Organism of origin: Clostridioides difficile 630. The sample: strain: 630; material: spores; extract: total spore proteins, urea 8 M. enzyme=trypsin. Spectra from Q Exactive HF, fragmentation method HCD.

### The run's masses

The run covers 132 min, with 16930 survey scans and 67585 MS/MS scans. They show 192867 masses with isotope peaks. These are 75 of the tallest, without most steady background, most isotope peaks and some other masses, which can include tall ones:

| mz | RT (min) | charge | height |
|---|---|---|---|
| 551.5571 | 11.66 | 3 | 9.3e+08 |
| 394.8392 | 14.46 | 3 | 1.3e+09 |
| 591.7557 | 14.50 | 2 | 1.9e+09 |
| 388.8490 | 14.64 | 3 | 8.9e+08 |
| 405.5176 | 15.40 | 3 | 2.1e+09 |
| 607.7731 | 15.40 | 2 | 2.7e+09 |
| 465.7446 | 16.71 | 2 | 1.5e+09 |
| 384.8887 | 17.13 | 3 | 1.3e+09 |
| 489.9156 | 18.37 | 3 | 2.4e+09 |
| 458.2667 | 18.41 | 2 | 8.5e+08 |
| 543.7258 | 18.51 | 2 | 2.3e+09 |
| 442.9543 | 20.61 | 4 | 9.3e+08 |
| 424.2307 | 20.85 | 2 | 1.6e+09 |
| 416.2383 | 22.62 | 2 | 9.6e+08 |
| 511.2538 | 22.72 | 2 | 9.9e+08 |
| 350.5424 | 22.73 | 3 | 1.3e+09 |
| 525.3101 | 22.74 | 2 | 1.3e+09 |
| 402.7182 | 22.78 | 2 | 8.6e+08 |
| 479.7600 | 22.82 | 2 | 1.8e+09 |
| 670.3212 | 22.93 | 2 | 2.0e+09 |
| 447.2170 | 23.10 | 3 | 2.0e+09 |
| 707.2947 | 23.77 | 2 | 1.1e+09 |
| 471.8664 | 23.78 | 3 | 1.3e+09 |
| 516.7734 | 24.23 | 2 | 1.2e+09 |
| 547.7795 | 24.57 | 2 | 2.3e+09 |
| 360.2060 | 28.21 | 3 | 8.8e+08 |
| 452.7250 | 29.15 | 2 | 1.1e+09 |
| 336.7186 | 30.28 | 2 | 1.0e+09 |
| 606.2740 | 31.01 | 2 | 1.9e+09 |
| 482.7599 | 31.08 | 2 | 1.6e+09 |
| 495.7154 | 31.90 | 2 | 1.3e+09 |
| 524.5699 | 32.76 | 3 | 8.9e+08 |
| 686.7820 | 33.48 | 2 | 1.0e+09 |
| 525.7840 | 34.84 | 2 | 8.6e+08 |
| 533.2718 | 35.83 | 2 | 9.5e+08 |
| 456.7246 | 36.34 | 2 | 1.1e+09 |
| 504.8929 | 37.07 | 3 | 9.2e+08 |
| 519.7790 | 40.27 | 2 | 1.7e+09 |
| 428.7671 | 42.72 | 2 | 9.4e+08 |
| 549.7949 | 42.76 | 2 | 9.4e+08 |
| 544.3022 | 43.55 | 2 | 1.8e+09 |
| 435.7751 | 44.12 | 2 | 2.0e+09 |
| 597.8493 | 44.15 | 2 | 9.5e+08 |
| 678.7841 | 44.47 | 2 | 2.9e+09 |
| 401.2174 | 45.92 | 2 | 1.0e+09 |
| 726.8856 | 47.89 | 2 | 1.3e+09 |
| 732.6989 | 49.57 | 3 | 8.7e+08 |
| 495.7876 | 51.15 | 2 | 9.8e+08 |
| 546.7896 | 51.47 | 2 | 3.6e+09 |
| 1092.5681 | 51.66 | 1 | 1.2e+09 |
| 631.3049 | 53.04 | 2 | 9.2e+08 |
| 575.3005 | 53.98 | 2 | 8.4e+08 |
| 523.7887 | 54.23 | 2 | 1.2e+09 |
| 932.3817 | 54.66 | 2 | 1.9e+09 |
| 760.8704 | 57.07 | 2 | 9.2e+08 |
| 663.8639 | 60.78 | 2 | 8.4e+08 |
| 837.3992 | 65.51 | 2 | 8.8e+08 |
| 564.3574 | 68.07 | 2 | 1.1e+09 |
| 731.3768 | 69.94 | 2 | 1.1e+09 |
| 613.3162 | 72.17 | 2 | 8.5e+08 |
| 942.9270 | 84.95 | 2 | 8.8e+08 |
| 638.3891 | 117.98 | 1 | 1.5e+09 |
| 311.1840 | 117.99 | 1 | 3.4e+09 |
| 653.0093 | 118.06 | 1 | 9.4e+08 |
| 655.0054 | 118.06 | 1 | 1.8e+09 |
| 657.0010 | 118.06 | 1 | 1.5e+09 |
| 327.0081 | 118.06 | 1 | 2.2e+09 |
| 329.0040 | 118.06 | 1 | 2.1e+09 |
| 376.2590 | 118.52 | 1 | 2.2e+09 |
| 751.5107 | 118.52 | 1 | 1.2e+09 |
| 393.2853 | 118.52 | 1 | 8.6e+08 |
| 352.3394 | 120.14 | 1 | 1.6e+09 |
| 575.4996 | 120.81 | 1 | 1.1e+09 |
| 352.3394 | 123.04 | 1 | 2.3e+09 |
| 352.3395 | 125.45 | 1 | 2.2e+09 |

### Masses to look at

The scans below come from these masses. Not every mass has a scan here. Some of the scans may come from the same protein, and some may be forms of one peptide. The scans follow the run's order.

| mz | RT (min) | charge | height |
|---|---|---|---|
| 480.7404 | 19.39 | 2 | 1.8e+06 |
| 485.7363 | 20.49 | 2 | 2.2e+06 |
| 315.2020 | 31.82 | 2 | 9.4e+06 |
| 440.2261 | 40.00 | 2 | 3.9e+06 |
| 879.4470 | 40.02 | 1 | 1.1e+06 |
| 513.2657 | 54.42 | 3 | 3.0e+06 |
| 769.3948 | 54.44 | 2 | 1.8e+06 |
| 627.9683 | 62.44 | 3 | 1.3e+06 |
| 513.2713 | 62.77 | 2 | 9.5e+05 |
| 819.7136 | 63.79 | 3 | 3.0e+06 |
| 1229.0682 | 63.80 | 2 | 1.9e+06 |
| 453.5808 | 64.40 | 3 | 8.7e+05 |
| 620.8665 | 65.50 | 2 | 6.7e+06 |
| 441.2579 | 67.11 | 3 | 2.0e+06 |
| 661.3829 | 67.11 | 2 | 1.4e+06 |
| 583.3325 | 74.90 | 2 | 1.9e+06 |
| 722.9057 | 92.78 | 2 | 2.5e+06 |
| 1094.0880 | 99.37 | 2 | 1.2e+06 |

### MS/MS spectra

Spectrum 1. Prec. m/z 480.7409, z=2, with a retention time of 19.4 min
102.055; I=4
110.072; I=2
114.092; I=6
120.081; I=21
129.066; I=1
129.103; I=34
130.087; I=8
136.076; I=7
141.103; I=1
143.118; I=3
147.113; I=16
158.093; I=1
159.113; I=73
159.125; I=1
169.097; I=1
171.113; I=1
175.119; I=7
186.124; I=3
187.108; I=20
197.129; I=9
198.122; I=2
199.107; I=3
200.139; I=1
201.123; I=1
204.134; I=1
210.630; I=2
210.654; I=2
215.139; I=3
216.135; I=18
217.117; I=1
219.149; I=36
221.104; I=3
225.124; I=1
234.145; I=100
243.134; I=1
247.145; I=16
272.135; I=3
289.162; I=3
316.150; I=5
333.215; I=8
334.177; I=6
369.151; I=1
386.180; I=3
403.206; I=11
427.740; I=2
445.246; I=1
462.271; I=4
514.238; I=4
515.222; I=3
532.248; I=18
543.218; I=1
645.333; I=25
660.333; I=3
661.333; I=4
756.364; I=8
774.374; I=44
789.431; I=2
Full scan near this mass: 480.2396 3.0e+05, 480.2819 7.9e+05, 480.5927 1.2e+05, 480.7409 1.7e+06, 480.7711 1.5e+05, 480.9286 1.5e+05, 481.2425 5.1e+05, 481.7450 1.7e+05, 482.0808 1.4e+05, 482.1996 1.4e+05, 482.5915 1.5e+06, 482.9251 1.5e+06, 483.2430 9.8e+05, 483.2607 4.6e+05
Hits:
- SVEIENNR [0.99]
From: ATP-dependent zinc metalloprotease FtsH (ftsH1, Q187D7)
Explained peaks:
- 175.12: y1
- 289.16: y2
- 403.21: y3
- 532.25: y4
- 645.33: y5
- 774.37: y6
- 187.11: b2
- 316.15: b3
- 158.09: y1-NH3
- 272.14: y2-NH3
- 386.18: y3-NH3
- 514.24: y4-H2O
- 515.22: y4-NH3
- 756.36: y6-H2O
- 169.10: b2-H2O
- 159.11: a2
- 215.14: internal EI-CO
- 225.12: internal EI-H2O
- 243.13: internal EI
- 102.06: immonium E

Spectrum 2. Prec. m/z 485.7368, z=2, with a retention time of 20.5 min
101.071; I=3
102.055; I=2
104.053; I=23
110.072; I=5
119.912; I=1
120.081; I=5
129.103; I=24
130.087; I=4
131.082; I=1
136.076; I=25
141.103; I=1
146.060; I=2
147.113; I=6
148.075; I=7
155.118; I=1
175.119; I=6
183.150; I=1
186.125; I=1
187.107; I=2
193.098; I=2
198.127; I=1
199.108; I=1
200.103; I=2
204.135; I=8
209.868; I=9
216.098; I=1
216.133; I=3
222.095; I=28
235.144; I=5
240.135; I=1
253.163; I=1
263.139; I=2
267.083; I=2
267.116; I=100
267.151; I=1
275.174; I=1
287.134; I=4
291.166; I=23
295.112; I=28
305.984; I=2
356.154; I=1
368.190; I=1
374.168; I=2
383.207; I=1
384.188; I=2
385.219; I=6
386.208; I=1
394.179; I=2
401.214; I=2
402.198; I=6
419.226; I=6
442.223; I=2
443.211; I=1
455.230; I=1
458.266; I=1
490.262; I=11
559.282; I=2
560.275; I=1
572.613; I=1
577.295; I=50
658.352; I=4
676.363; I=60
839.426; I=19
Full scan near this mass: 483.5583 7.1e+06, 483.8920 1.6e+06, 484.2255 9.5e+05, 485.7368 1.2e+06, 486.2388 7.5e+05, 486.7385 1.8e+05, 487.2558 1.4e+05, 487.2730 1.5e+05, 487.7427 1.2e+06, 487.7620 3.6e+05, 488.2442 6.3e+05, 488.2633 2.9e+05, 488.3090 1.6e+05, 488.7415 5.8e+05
Hits:
- MYVSAQSGK [0.99]
From: ATP-dependent zinc metalloprotease FtsH (ftsH1, Q187D7)
Explained peaks:
- 147.11: y1
- 204.14: y2
- 291.17: y3
- 419.23: y4
- 490.26: y5
- 577.30: y6
- 676.36: y7
- 839.43: y8
- 295.11: b2
- 394.18: b3
- 129.10: y1-H2O
- 130.09: y1-NH3
- 186.13: y2-H2O
- 187.11: y2-NH3
- 401.21: y4-H2O
- 402.20: y4-NH3
- 559.28: y6-H2O
- 658.35: y7-H2O
- 267.12: a2
- 200.10: internal AQ
- 216.10: internal QS
- 235.14: internal YV-CO
- 263.14: internal YV
- 287.13: internal SAQ
- 374.17: internal SAQS
- 101.07: immonium Q
- 104.05: immonium M
- 136.08: immonium Y

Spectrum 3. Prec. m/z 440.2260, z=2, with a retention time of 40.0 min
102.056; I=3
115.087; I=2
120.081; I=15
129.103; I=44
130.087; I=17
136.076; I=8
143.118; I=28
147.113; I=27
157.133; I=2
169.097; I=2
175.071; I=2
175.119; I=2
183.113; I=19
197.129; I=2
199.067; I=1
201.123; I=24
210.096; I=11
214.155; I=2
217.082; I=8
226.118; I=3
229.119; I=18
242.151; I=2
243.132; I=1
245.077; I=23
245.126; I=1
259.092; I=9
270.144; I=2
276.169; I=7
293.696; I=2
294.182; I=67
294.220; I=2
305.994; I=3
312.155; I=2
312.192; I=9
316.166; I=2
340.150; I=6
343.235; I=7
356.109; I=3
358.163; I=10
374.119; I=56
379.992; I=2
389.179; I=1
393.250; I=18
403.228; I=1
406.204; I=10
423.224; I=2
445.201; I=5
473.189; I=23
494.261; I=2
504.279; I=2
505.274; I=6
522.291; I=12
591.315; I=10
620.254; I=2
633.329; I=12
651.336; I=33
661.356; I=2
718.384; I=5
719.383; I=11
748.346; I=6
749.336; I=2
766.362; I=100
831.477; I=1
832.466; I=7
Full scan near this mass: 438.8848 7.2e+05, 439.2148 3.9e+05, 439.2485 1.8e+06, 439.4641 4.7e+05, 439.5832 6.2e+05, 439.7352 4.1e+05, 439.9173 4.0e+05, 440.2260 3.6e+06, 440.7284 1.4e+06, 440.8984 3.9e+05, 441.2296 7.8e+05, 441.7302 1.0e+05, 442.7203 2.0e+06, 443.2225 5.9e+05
Hits:
- IDEEVFK [0.99]
From: ATP-dependent zinc metalloprotease FtsH (ftsH1, Q187D7)
Explained peaks:
- 147.11: y1
- 294.18: y2
- 393.25: y3
- 522.29: y4
- 651.34: y5
- 766.36: y6
- 229.12: b2
- 358.16: b3
- 129.10: y1-H2O
- 130.09: y1-NH3
- 276.17: y2-H2O
- 504.28: y4-H2O
- 633.33: y5-H2O
- 748.35: y6-H2O
- 749.34: y6-NH3
- 340.15: b3-H2O
- 201.12: a2
- 217.08: internal DE-CO
- 245.08: internal DE
- 259.09: internal EE
- 356.11: internal DEE-H2O
- 374.12: internal DEE
- 473.19: internal DEEV
- 102.06: immonium E
- 120.08: immonium F

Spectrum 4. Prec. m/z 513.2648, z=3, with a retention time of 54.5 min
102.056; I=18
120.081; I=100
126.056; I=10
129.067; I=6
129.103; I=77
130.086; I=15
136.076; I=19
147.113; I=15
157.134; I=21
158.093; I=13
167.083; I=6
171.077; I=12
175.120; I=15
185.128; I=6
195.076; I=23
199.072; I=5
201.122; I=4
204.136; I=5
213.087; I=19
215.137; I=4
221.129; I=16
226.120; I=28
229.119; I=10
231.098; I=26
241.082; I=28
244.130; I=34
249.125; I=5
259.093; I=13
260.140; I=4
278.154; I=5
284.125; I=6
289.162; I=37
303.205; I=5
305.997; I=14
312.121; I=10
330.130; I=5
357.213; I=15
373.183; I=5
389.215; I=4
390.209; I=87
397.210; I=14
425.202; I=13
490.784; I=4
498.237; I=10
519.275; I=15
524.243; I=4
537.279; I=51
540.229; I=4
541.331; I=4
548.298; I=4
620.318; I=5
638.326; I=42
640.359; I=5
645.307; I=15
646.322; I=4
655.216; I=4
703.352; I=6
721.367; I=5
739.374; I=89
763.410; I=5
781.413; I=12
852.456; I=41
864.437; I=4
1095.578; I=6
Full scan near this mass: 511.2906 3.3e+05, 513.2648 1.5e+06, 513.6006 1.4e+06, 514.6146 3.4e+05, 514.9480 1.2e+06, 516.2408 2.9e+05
Hits:
- EEAIDKITTFTGGR [0.99]
From: ATP-dependent zinc metalloprotease FtsH (ftsH1, Q187D7)
Explained peaks:
- 175.12: y1
- 289.16: y3
- 390.21: y4
- 537.28: y5
- 638.33: y6
- 739.37: y7
- 852.46: y8
- 490.78: y9(2+)
- 1095.58: y10
- 548.30: y10(2+)
- 640.36: y12(2+)
- 259.09: b2
- 330.13: b3
- 158.09: y1-NH3
- 373.18: y4-NH3
- 260.14: y5-H2O(2+)
- 620.32: y6-H2O
- 721.37: y7-H2O
- 241.08: b2-H2O
- 312.12: b3-H2O
- 425.20: b4-H2O
- 540.23: b5-H2O
- 781.41: b7-H2O
- 102.06: a1
- 231.10: a2
- 157.13: internal AI-CO
- 185.13: internal AI
- 201.12: internal ID-CO
- 215.14: internal IT
- 221.13: internal TF-CO
- 229.12: internal ID
- 244.13: internal DK
- 249.13: internal TF
- 357.21: internal IDK
- 120.08: immonium F

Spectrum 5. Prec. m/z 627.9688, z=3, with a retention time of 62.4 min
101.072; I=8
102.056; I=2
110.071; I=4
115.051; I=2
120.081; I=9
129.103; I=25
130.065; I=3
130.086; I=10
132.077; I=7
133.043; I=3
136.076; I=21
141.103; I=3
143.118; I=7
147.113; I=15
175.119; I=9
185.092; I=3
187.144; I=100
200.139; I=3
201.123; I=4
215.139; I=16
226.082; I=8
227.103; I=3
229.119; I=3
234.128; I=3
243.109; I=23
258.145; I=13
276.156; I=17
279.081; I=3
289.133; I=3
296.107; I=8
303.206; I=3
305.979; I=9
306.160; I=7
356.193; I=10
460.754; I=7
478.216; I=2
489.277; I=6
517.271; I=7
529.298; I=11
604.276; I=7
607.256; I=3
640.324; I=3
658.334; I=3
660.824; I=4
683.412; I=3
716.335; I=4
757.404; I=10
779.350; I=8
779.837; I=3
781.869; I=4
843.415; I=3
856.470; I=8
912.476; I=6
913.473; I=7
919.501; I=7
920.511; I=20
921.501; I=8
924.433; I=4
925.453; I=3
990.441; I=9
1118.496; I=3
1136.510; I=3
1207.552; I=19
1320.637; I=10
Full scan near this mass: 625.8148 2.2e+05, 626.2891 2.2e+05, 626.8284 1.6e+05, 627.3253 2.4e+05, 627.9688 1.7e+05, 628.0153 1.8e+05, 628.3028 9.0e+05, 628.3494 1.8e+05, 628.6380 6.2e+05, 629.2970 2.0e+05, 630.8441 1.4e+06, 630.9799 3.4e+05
Hits: unassigned

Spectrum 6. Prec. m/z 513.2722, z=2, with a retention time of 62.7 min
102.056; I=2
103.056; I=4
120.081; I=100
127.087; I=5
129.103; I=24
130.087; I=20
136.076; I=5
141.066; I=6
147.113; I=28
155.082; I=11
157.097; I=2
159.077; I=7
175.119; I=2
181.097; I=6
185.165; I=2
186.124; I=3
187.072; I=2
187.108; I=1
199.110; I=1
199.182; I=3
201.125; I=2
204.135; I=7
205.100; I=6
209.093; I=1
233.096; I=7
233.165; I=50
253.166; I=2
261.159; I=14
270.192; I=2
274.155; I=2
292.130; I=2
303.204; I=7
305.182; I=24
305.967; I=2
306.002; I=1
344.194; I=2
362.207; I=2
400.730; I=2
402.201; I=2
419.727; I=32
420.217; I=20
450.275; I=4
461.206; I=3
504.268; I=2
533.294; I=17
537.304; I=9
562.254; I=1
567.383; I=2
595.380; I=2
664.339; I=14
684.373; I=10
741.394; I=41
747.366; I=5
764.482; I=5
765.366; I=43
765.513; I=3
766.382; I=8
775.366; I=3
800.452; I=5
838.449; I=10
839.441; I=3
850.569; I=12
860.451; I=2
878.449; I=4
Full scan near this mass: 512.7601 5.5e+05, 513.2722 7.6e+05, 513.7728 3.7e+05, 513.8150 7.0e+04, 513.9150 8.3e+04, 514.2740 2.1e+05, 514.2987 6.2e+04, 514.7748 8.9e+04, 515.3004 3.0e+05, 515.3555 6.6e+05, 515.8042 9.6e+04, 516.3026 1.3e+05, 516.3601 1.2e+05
Hits:
- FLTMLDTGK [0.99]
From: ATP-dependent zinc metalloprotease FtsH (ftsH1, Q187D7)
Explained peaks:
- 147.11: y1
- 204.14: y2
- 305.18: y3
- 533.29: y5
- 664.34: y6
- 261.16: b2
- 362.21: b3
- 129.10: y1-H2O
- 130.09: y1-NH3
- 186.12: y2-H2O
- 187.11: y2-NH3
- 402.20: y4-H2O
- 747.37: y7-H2O
- 860.45: y8-H2O
- 344.19: b3-H2O
- 233.17: a2
- 504.27: precursor-H2O(2+)
- 141.07: internal TG-H2O
- 159.08: internal TG
- 205.10: internal TM-CO
- 233.10: internal TM
- 461.21: internal TMLD
- 120.08: immonium F

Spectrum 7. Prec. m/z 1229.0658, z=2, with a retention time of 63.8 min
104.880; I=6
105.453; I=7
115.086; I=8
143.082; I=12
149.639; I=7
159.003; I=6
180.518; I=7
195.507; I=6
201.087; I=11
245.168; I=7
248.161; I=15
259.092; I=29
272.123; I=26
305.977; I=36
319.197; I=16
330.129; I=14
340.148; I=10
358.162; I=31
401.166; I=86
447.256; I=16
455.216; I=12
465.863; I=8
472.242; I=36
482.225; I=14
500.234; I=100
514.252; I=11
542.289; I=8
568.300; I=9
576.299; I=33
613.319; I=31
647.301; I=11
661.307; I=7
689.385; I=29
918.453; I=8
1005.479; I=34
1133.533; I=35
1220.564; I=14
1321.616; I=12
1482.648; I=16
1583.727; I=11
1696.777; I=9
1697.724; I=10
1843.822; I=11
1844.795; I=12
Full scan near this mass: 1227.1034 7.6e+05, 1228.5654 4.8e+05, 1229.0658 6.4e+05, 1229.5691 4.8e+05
Hits:
- AAEEVIFN(deam)TC(cam)TSGASNDIEQATK [0.65]
- AAEEVIFNTC(cam)TSGASNDIEQATK selected as M+1 [0.25]
Deamidation and a 13C precursor both add about 1 Da.
From: ATP-dependent zinc metalloprotease FtsH (ftsH1, Q187D7)
Explained peaks (first sequence):
- 248.16: y2
- 319.20: y3
- 447.26: y4
- 576.30: y5
- 689.39: y6
- 918.45: y8
- 1005.48: y9
- 1133.53: y11
- 1220.56: y12
- 1321.62: y13
- 1697.72: y16
- 1844.80: y17
- 143.08: b2
- 272.12: b3
- 401.17: b4
- 500.23: b5
- 613.32: b6
- 482.23: b5-H2O
- 115.09: a2
- 472.24: a5
- 201.09: internal AE
- 259.09: internal EE
- 330.13: internal AEE
- 340.15: internal EEV-H2O
- 358.16: internal EEV

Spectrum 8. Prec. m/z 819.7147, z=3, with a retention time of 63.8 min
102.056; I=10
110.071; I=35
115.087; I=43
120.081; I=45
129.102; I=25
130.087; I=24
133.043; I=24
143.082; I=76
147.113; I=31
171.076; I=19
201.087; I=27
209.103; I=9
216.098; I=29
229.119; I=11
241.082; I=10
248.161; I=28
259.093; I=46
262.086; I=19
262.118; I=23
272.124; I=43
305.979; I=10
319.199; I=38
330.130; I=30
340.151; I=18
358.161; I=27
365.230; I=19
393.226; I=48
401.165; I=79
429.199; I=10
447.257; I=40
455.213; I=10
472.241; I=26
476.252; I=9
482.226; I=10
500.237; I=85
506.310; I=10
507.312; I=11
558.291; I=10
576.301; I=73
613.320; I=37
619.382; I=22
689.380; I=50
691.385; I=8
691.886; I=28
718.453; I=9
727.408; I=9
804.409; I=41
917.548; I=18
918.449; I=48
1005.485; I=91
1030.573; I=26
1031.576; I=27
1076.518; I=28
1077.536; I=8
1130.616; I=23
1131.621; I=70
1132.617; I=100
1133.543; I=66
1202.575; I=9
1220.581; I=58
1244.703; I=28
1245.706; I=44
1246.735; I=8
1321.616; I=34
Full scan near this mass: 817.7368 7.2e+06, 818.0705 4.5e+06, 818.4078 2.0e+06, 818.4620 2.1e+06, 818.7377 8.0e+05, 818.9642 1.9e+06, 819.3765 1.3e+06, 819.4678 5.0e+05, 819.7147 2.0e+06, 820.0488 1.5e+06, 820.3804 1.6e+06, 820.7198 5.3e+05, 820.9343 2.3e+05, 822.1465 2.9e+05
Hits:
- AAEEVIFNTC(cam)TSGASNDIEQATK selected as M+1 [0.98]
From: ATP-dependent zinc metalloprotease FtsH (ftsH1, Q187D7)
Explained peaks:
- 147.11: y1
- 248.16: y2
- 319.20: y3
- 447.26: y4
- 576.30: y5
- 689.38: y6
- 804.41: y7
- 918.45: y8
- 1005.49: y9
- 1076.52: y10
- 1133.54: y11
- 1220.58: y12
- 1321.62: y13
- 143.08: b2
- 272.12: b3
- 401.17: b4
- 500.24: b5
- 613.32: b6
- 129.10: y1-H2O
- 130.09: y1-NH3
- 558.29: y5-H2O
- 1202.58: y12-H2O
- 482.23: b5-H2O
- 115.09: a2
- 472.24: a5
- 201.09: internal AE
- 216.10: internal NT
- 229.12: internal EV
- 241.08: internal EE-H2O
- 259.09: internal EE
- 262.09: internal TC(cam)
- 262.12: internal FN
- 330.13: internal AEE
- 340.15: internal EEV-H2O
- 358.16: internal EEV
- 429.20: internal AEEV
- 476.25: internal IFNT
- 102.06: immonium E
- 120.08: immonium F
- 133.04: immonium C(cam)

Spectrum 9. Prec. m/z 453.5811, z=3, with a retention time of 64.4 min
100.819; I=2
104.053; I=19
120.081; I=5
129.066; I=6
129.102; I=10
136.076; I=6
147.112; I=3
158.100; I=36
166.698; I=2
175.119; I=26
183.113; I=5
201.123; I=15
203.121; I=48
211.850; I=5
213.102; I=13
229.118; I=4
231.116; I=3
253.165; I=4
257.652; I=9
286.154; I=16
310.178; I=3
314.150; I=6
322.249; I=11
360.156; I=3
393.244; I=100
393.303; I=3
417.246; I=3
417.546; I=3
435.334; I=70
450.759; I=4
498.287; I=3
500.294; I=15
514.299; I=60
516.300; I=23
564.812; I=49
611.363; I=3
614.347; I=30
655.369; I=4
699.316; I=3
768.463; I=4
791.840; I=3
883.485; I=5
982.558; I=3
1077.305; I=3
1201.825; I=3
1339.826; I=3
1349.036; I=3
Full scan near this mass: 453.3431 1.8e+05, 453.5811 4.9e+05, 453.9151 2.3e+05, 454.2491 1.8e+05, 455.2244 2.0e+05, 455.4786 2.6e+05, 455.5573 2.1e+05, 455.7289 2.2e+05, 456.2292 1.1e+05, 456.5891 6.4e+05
Hits:
- MVEVDIRPMIR [0.99]
From: DUF2344 domain-containing protein (CD630_11590, Q18B17)
Explained peaks:
- 175.12: y1
- 516.30: y4
- 393.24: y6(2+)
- 450.76: y7(2+)
- 500.29: y8(2+)
- 564.81: y9(2+)
- 614.35: y10(2+)
- 231.12: b2
- 360.16: b3
- 498.29: y4-H2O
- 655.37: y5-NH3
- 768.46: y6-NH3
- 883.49: y7-NH3
- 982.56: y8-NH3
- 213.10: b2-H2O
- 203.12: a2
- 201.12: internal VE-CO
- 229.12: internal VE
- 104.05: immonium M

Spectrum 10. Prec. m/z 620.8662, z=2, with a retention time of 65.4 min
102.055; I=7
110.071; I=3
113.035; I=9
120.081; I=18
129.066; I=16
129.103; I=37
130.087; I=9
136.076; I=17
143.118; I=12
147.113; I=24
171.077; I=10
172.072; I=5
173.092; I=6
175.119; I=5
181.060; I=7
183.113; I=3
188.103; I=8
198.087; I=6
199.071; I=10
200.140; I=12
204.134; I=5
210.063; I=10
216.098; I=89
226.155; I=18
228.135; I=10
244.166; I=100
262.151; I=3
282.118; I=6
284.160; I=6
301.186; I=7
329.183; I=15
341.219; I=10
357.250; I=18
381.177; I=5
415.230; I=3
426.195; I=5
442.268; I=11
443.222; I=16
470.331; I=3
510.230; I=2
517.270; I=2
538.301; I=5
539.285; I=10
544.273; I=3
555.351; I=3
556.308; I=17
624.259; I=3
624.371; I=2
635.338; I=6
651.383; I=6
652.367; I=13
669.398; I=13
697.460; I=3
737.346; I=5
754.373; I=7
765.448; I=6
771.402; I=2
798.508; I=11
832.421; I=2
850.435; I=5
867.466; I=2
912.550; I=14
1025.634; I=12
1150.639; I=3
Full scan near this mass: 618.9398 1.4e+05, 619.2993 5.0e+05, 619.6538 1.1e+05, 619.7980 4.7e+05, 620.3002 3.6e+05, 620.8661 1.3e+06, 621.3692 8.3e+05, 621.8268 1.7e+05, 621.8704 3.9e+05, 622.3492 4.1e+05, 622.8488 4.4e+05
Hits:
- TNLNTNILIPK [0.99]
From: DUF2344 domain-containing protein (CD630_11590, Q18B17)
Explained peaks:
- 147.11: y1
- 244.17: y2
- 357.25: y3
- 470.33: y4
- 697.46: y6
- 798.51: y7
- 912.55: y8
- 1025.63: y9
- 216.10: b2
- 329.18: b3
- 443.22: b4
- 544.27: b5
- 771.40: b7
- 129.10: y1-H2O
- 130.09: y1-NH3
- 226.16: y2-H2O
- 198.09: b2-H2O
- 199.07: b2-NH3
- 426.20: b4-NH3
- 754.37: b7-NH3
- 867.47: b8-NH3
- 188.10: a2
- 301.19: a3
- 415.23: a4
- 200.14: internal NL-CO
- 228.14: internal NL
- 341.22: internal NIL
- 442.27: internal TNIL

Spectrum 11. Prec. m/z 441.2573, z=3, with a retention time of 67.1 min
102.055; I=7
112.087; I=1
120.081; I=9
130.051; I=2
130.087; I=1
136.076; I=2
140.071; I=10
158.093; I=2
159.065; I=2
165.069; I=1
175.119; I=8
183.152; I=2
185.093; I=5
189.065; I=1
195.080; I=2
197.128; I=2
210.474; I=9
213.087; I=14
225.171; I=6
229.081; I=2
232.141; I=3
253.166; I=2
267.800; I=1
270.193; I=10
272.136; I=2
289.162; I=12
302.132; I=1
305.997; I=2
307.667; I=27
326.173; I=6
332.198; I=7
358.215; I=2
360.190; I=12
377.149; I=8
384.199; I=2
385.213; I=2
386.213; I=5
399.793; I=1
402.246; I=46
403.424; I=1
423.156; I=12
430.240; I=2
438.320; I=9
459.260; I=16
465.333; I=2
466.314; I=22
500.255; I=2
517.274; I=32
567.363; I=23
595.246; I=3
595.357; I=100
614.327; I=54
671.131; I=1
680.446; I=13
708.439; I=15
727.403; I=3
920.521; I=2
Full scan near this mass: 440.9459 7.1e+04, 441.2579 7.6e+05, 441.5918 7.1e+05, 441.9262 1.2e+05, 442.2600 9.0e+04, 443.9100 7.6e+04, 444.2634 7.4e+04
Hits:
- RIPVELPDLGGR [0.99]
From: ATP-dependent zinc metalloprotease FtsH (ftsH1, Q187D7)
Explained peaks:
- 175.12: y1
- 232.14: y2
- 289.16: y3
- 402.25: y4
- 517.27: y5
- 614.33: y6
- 307.67: y6(2+)
- 270.19: b2
- 466.31: b4
- 595.36: b5
- 708.44: b6
- 920.52: b8
- 158.09: y1-NH3
- 272.14: y3-NH3
- 253.17: b2-NH3
- 438.32: a4
- 567.36: a5
- 680.45: a6
- 185.09: internal PD-CO
- 197.13: internal PV
- 213.09: internal PD
- 326.17: internal PVE
- 102.06: immonium E
- 112.09: immonium R-NH3

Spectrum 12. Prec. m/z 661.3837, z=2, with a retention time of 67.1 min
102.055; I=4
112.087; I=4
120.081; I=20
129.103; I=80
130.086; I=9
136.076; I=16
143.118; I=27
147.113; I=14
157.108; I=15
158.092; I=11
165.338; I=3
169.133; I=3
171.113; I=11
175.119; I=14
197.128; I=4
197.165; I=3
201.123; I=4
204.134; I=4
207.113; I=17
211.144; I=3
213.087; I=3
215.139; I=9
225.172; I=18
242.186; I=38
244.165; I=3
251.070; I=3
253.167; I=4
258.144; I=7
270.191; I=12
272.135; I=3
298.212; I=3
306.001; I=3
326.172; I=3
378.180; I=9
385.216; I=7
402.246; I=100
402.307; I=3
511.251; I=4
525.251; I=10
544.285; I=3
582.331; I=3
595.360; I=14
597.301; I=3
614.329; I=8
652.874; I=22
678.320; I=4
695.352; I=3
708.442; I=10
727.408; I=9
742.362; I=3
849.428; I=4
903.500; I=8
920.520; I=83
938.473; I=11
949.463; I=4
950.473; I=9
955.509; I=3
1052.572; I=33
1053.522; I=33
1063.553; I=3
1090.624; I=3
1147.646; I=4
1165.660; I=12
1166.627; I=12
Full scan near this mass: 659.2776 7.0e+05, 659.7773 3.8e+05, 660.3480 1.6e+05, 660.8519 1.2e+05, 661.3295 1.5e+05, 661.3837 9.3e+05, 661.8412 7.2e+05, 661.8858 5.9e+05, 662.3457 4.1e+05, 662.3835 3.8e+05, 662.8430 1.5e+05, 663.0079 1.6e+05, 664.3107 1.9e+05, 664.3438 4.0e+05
The same neutral mass as scan 11, in a different charge state and at about the same time. The peaks in common include scan 11's b2, b5, b6, b8, y1, y4 and y6.
Hits:
- RIPVELPDLGGR [0.99]
From: ATP-dependent zinc metalloprotease FtsH (ftsH1, Q187D7)
Explained peaks:
- 175.12: y1
- 402.25: y4
- 614.33: y6
- 727.41: y7
- 955.51: y9
- 1052.57: y10
- 1165.66: y11
- 270.19: b2
- 595.36: b5
- 708.44: b6
- 920.52: b8
- 1090.62: b10
- 1147.65: b11
- 157.11: y1-H2O
- 158.09: y1-NH3
- 272.14: y3-NH3
- 385.22: y4-NH3
- 597.30: y6-NH3
- 253.17: b2-NH3
- 903.50: b8-NH3
- 652.87: precursor-NH3(2+)
- 143.12: internal LG-CO
- 169.13: internal PV-CO
- 171.11: internal LG
- 197.13: internal PV
- 211.14: internal IP
- 213.09: internal PD
- 326.17: internal PVE
- 102.06: immonium E
- 112.09: immonium R-NH3

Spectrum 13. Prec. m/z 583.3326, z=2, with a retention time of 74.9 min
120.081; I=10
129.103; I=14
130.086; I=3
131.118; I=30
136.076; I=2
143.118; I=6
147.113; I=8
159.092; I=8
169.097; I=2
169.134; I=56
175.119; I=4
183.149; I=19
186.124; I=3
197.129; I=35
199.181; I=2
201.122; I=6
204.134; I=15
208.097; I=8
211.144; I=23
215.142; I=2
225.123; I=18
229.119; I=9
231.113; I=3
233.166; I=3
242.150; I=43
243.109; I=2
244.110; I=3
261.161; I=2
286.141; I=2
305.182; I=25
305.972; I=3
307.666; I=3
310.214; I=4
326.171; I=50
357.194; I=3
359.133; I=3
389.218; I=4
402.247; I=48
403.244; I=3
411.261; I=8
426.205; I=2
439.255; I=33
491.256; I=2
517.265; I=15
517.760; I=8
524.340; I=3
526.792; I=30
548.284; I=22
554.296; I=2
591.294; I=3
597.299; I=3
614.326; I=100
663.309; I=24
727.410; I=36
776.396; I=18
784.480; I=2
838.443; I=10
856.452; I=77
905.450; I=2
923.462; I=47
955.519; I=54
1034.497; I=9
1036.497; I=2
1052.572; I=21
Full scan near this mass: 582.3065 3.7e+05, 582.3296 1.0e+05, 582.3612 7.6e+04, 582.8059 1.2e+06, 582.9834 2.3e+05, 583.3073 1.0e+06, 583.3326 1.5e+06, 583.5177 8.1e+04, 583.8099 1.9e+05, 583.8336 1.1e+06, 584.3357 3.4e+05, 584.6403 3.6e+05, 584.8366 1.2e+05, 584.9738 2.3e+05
Compared with scan 11, the neutral mass is about 156.10 Da lighter. The peaks in common include that scan's y1, y4, y6 and y6(2+). Moved by the same mass: that scan's b4 to 310.21 (b3 here), b5 to 439.26 (b4 here).
Hits:
- IPVELPDLGGR [0.99]
From: ATP-dependent zinc metalloprotease FtsH (ftsH1, Q187D7)
Explained peaks:
- 175.12: y1
- 402.25: y4
- 614.33: y6
- 307.67: y6(2+)
- 727.41: y7
- 856.45: y8
- 955.52: y9
- 1052.57: y10
- 526.79: y10(2+)
- 211.14: b2
- 310.21: b3
- 439.26: b4
- 597.30: y6-NH3
- 838.44: y8-H2O
- 183.15: a2
- 411.26: a4
- 169.13: internal PV-CO
- 197.13: internal PV
- 201.12: internal VE-CO
- 229.12: internal VE
- 286.14: internal DLG
- 326.17: internal PVE
Further peaks fit a co-eluting peptide: IQFLDGWTGK/2 at m/z 582.81, with y1 147.11, y2 204.13, b2 242.15, y3 305.18, b3 389.22, y5 548.28, y6 663.31, y7 776.40, y8 923.46

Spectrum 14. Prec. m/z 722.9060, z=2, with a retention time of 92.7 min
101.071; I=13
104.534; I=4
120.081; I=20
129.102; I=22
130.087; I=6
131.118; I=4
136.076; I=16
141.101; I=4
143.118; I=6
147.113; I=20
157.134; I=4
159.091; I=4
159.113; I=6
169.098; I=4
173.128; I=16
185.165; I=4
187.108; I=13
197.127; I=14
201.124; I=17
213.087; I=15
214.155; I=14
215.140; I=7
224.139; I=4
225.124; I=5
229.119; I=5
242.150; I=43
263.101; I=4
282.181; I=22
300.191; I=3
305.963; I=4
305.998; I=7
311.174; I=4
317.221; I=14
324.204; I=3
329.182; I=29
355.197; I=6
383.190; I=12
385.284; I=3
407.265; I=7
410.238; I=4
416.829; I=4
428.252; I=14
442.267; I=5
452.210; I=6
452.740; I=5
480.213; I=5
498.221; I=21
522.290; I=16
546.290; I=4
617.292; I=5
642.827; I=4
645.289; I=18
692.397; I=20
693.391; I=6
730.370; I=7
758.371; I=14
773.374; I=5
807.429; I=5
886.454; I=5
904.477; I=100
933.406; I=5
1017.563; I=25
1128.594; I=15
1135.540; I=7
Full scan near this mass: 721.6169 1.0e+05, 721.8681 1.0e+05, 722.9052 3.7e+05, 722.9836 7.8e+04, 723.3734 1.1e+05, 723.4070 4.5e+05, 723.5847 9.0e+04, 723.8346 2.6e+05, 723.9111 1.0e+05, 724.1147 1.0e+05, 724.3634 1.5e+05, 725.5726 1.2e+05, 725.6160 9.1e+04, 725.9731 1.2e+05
Hits:
- VSIQLPDGIDFIK [0.99]
From: DUF2344 domain-containing protein (CD630_11590, Q18B17)
Explained peaks:
- 147.11: y1
- 407.27: y3
- 522.29: y4
- 692.40: y6
- 807.43: y7
- 904.48: y8
- 452.74: y8(2+)
- 1017.56: y9
- 187.11: b2
- 300.19: b3
- 428.25: b4
- 129.10: y1-H2O
- 130.09: y1-NH3
- 1128.59: y10-NH3
- 169.10: b2-H2O
- 282.18: b3-H2O
- 410.24: b4-H2O
- 159.11: a2
- 173.13: internal SI-CO
- 201.12: internal SI
- 213.09: internal PD
- 214.16: internal IQ-CO
- 229.12: internal ID
- 242.15: internal IQ
- 263.10: internal DF
- 311.17: internal SIQ-H2O
- 329.18: internal SIQ
- 383.19: internal LPDG
- 442.27: internal SIQL
- 498.22: internal PDGID
- 645.29: internal PDGIDF
- 101.07: immonium Q
- 120.08: immonium F

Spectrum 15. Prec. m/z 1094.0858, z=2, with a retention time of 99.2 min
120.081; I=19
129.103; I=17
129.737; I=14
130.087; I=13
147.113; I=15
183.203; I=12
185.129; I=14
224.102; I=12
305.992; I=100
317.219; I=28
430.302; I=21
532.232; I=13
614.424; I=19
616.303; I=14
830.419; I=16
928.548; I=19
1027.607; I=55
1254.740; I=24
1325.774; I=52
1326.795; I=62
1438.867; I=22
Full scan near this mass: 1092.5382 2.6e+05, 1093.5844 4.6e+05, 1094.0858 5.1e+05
Hits:
- STSGASGAELANIVNEAALLAVK selected as M+1 [0.90]
From: ATP-dependent zinc metalloprotease FtsH (ftsH1, Q187D7)
Explained peaks:
- 147.11: y1
- 317.22: y3
- 430.30: y4
- 614.42: y6
- 928.55: y9
- 1027.61: y10
- 1254.74: y12
- 1325.77: y13
- 1438.87: y14
- 129.10: y1-H2O
- 130.09: y1-NH3
- 185.13: internal LA

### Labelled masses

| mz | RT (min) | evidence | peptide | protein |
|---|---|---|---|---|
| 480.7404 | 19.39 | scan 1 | SVEIENNR | ftsH1 |
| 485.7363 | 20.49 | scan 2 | MYVSAQSGK | ftsH1 |
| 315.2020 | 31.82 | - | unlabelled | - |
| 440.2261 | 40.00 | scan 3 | IDEEVFK | ftsH1 |
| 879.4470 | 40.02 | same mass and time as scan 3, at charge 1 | IDEEVFK | ftsH1 |
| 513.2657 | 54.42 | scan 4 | EEAIDKITTFTGGR | ftsH1 |
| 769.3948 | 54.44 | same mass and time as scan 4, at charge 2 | EEAIDKITTFTGGR | ftsH1 |
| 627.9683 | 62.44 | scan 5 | unlabelled | - |
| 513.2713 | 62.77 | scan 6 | FLTMLDTGK | ftsH1 |
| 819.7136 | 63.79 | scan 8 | AAEEVIFNTC(cam)TSGASNDIEQATK selected as M+1 | ftsH1 |
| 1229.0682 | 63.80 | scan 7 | AAEEVIFN(deam)TC(cam)TSGASNDIEQATK (uncertain) | ftsH1 |
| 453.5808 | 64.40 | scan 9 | MVEVDIRPMIR | DUF2344 domain-containing protein (Q18B17) |
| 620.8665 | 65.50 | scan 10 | TNLNTNILIPK | DUF2344 domain-containing protein (Q18B17) |
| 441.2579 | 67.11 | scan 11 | RIPVELPDLGGR | ftsH1 |
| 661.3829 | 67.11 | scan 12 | RIPVELPDLGGR | ftsH1 |
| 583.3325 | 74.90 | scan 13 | IPVELPDLGGR | ftsH1 |
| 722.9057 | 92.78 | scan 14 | VSIQLPDGIDFIK | DUF2344 domain-containing protein (Q18B17) |
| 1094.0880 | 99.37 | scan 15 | STSGASGAELANIVNEAALLAVK selected as M+1 | ftsH1 |

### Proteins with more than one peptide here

- Scans 1, 2, 3, 4, 6, 7, 8, 11, 12, 13 and 15: 9 peptides of ATP-dependent zinc metalloprotease FtsH (ftsH1, Q187D7). These scans cover residues 46-54, 57-64, 153-161, 329-340, 365-387, 474-510 and 554-560 of its 605 residues.
- Scans 9, 10 and 14: 3 peptides of DUF2344 domain-containing protein (CD630_11590, Q18B17). These scans cover residues 85-97, 156-166 and 190-200 of its 233 residues.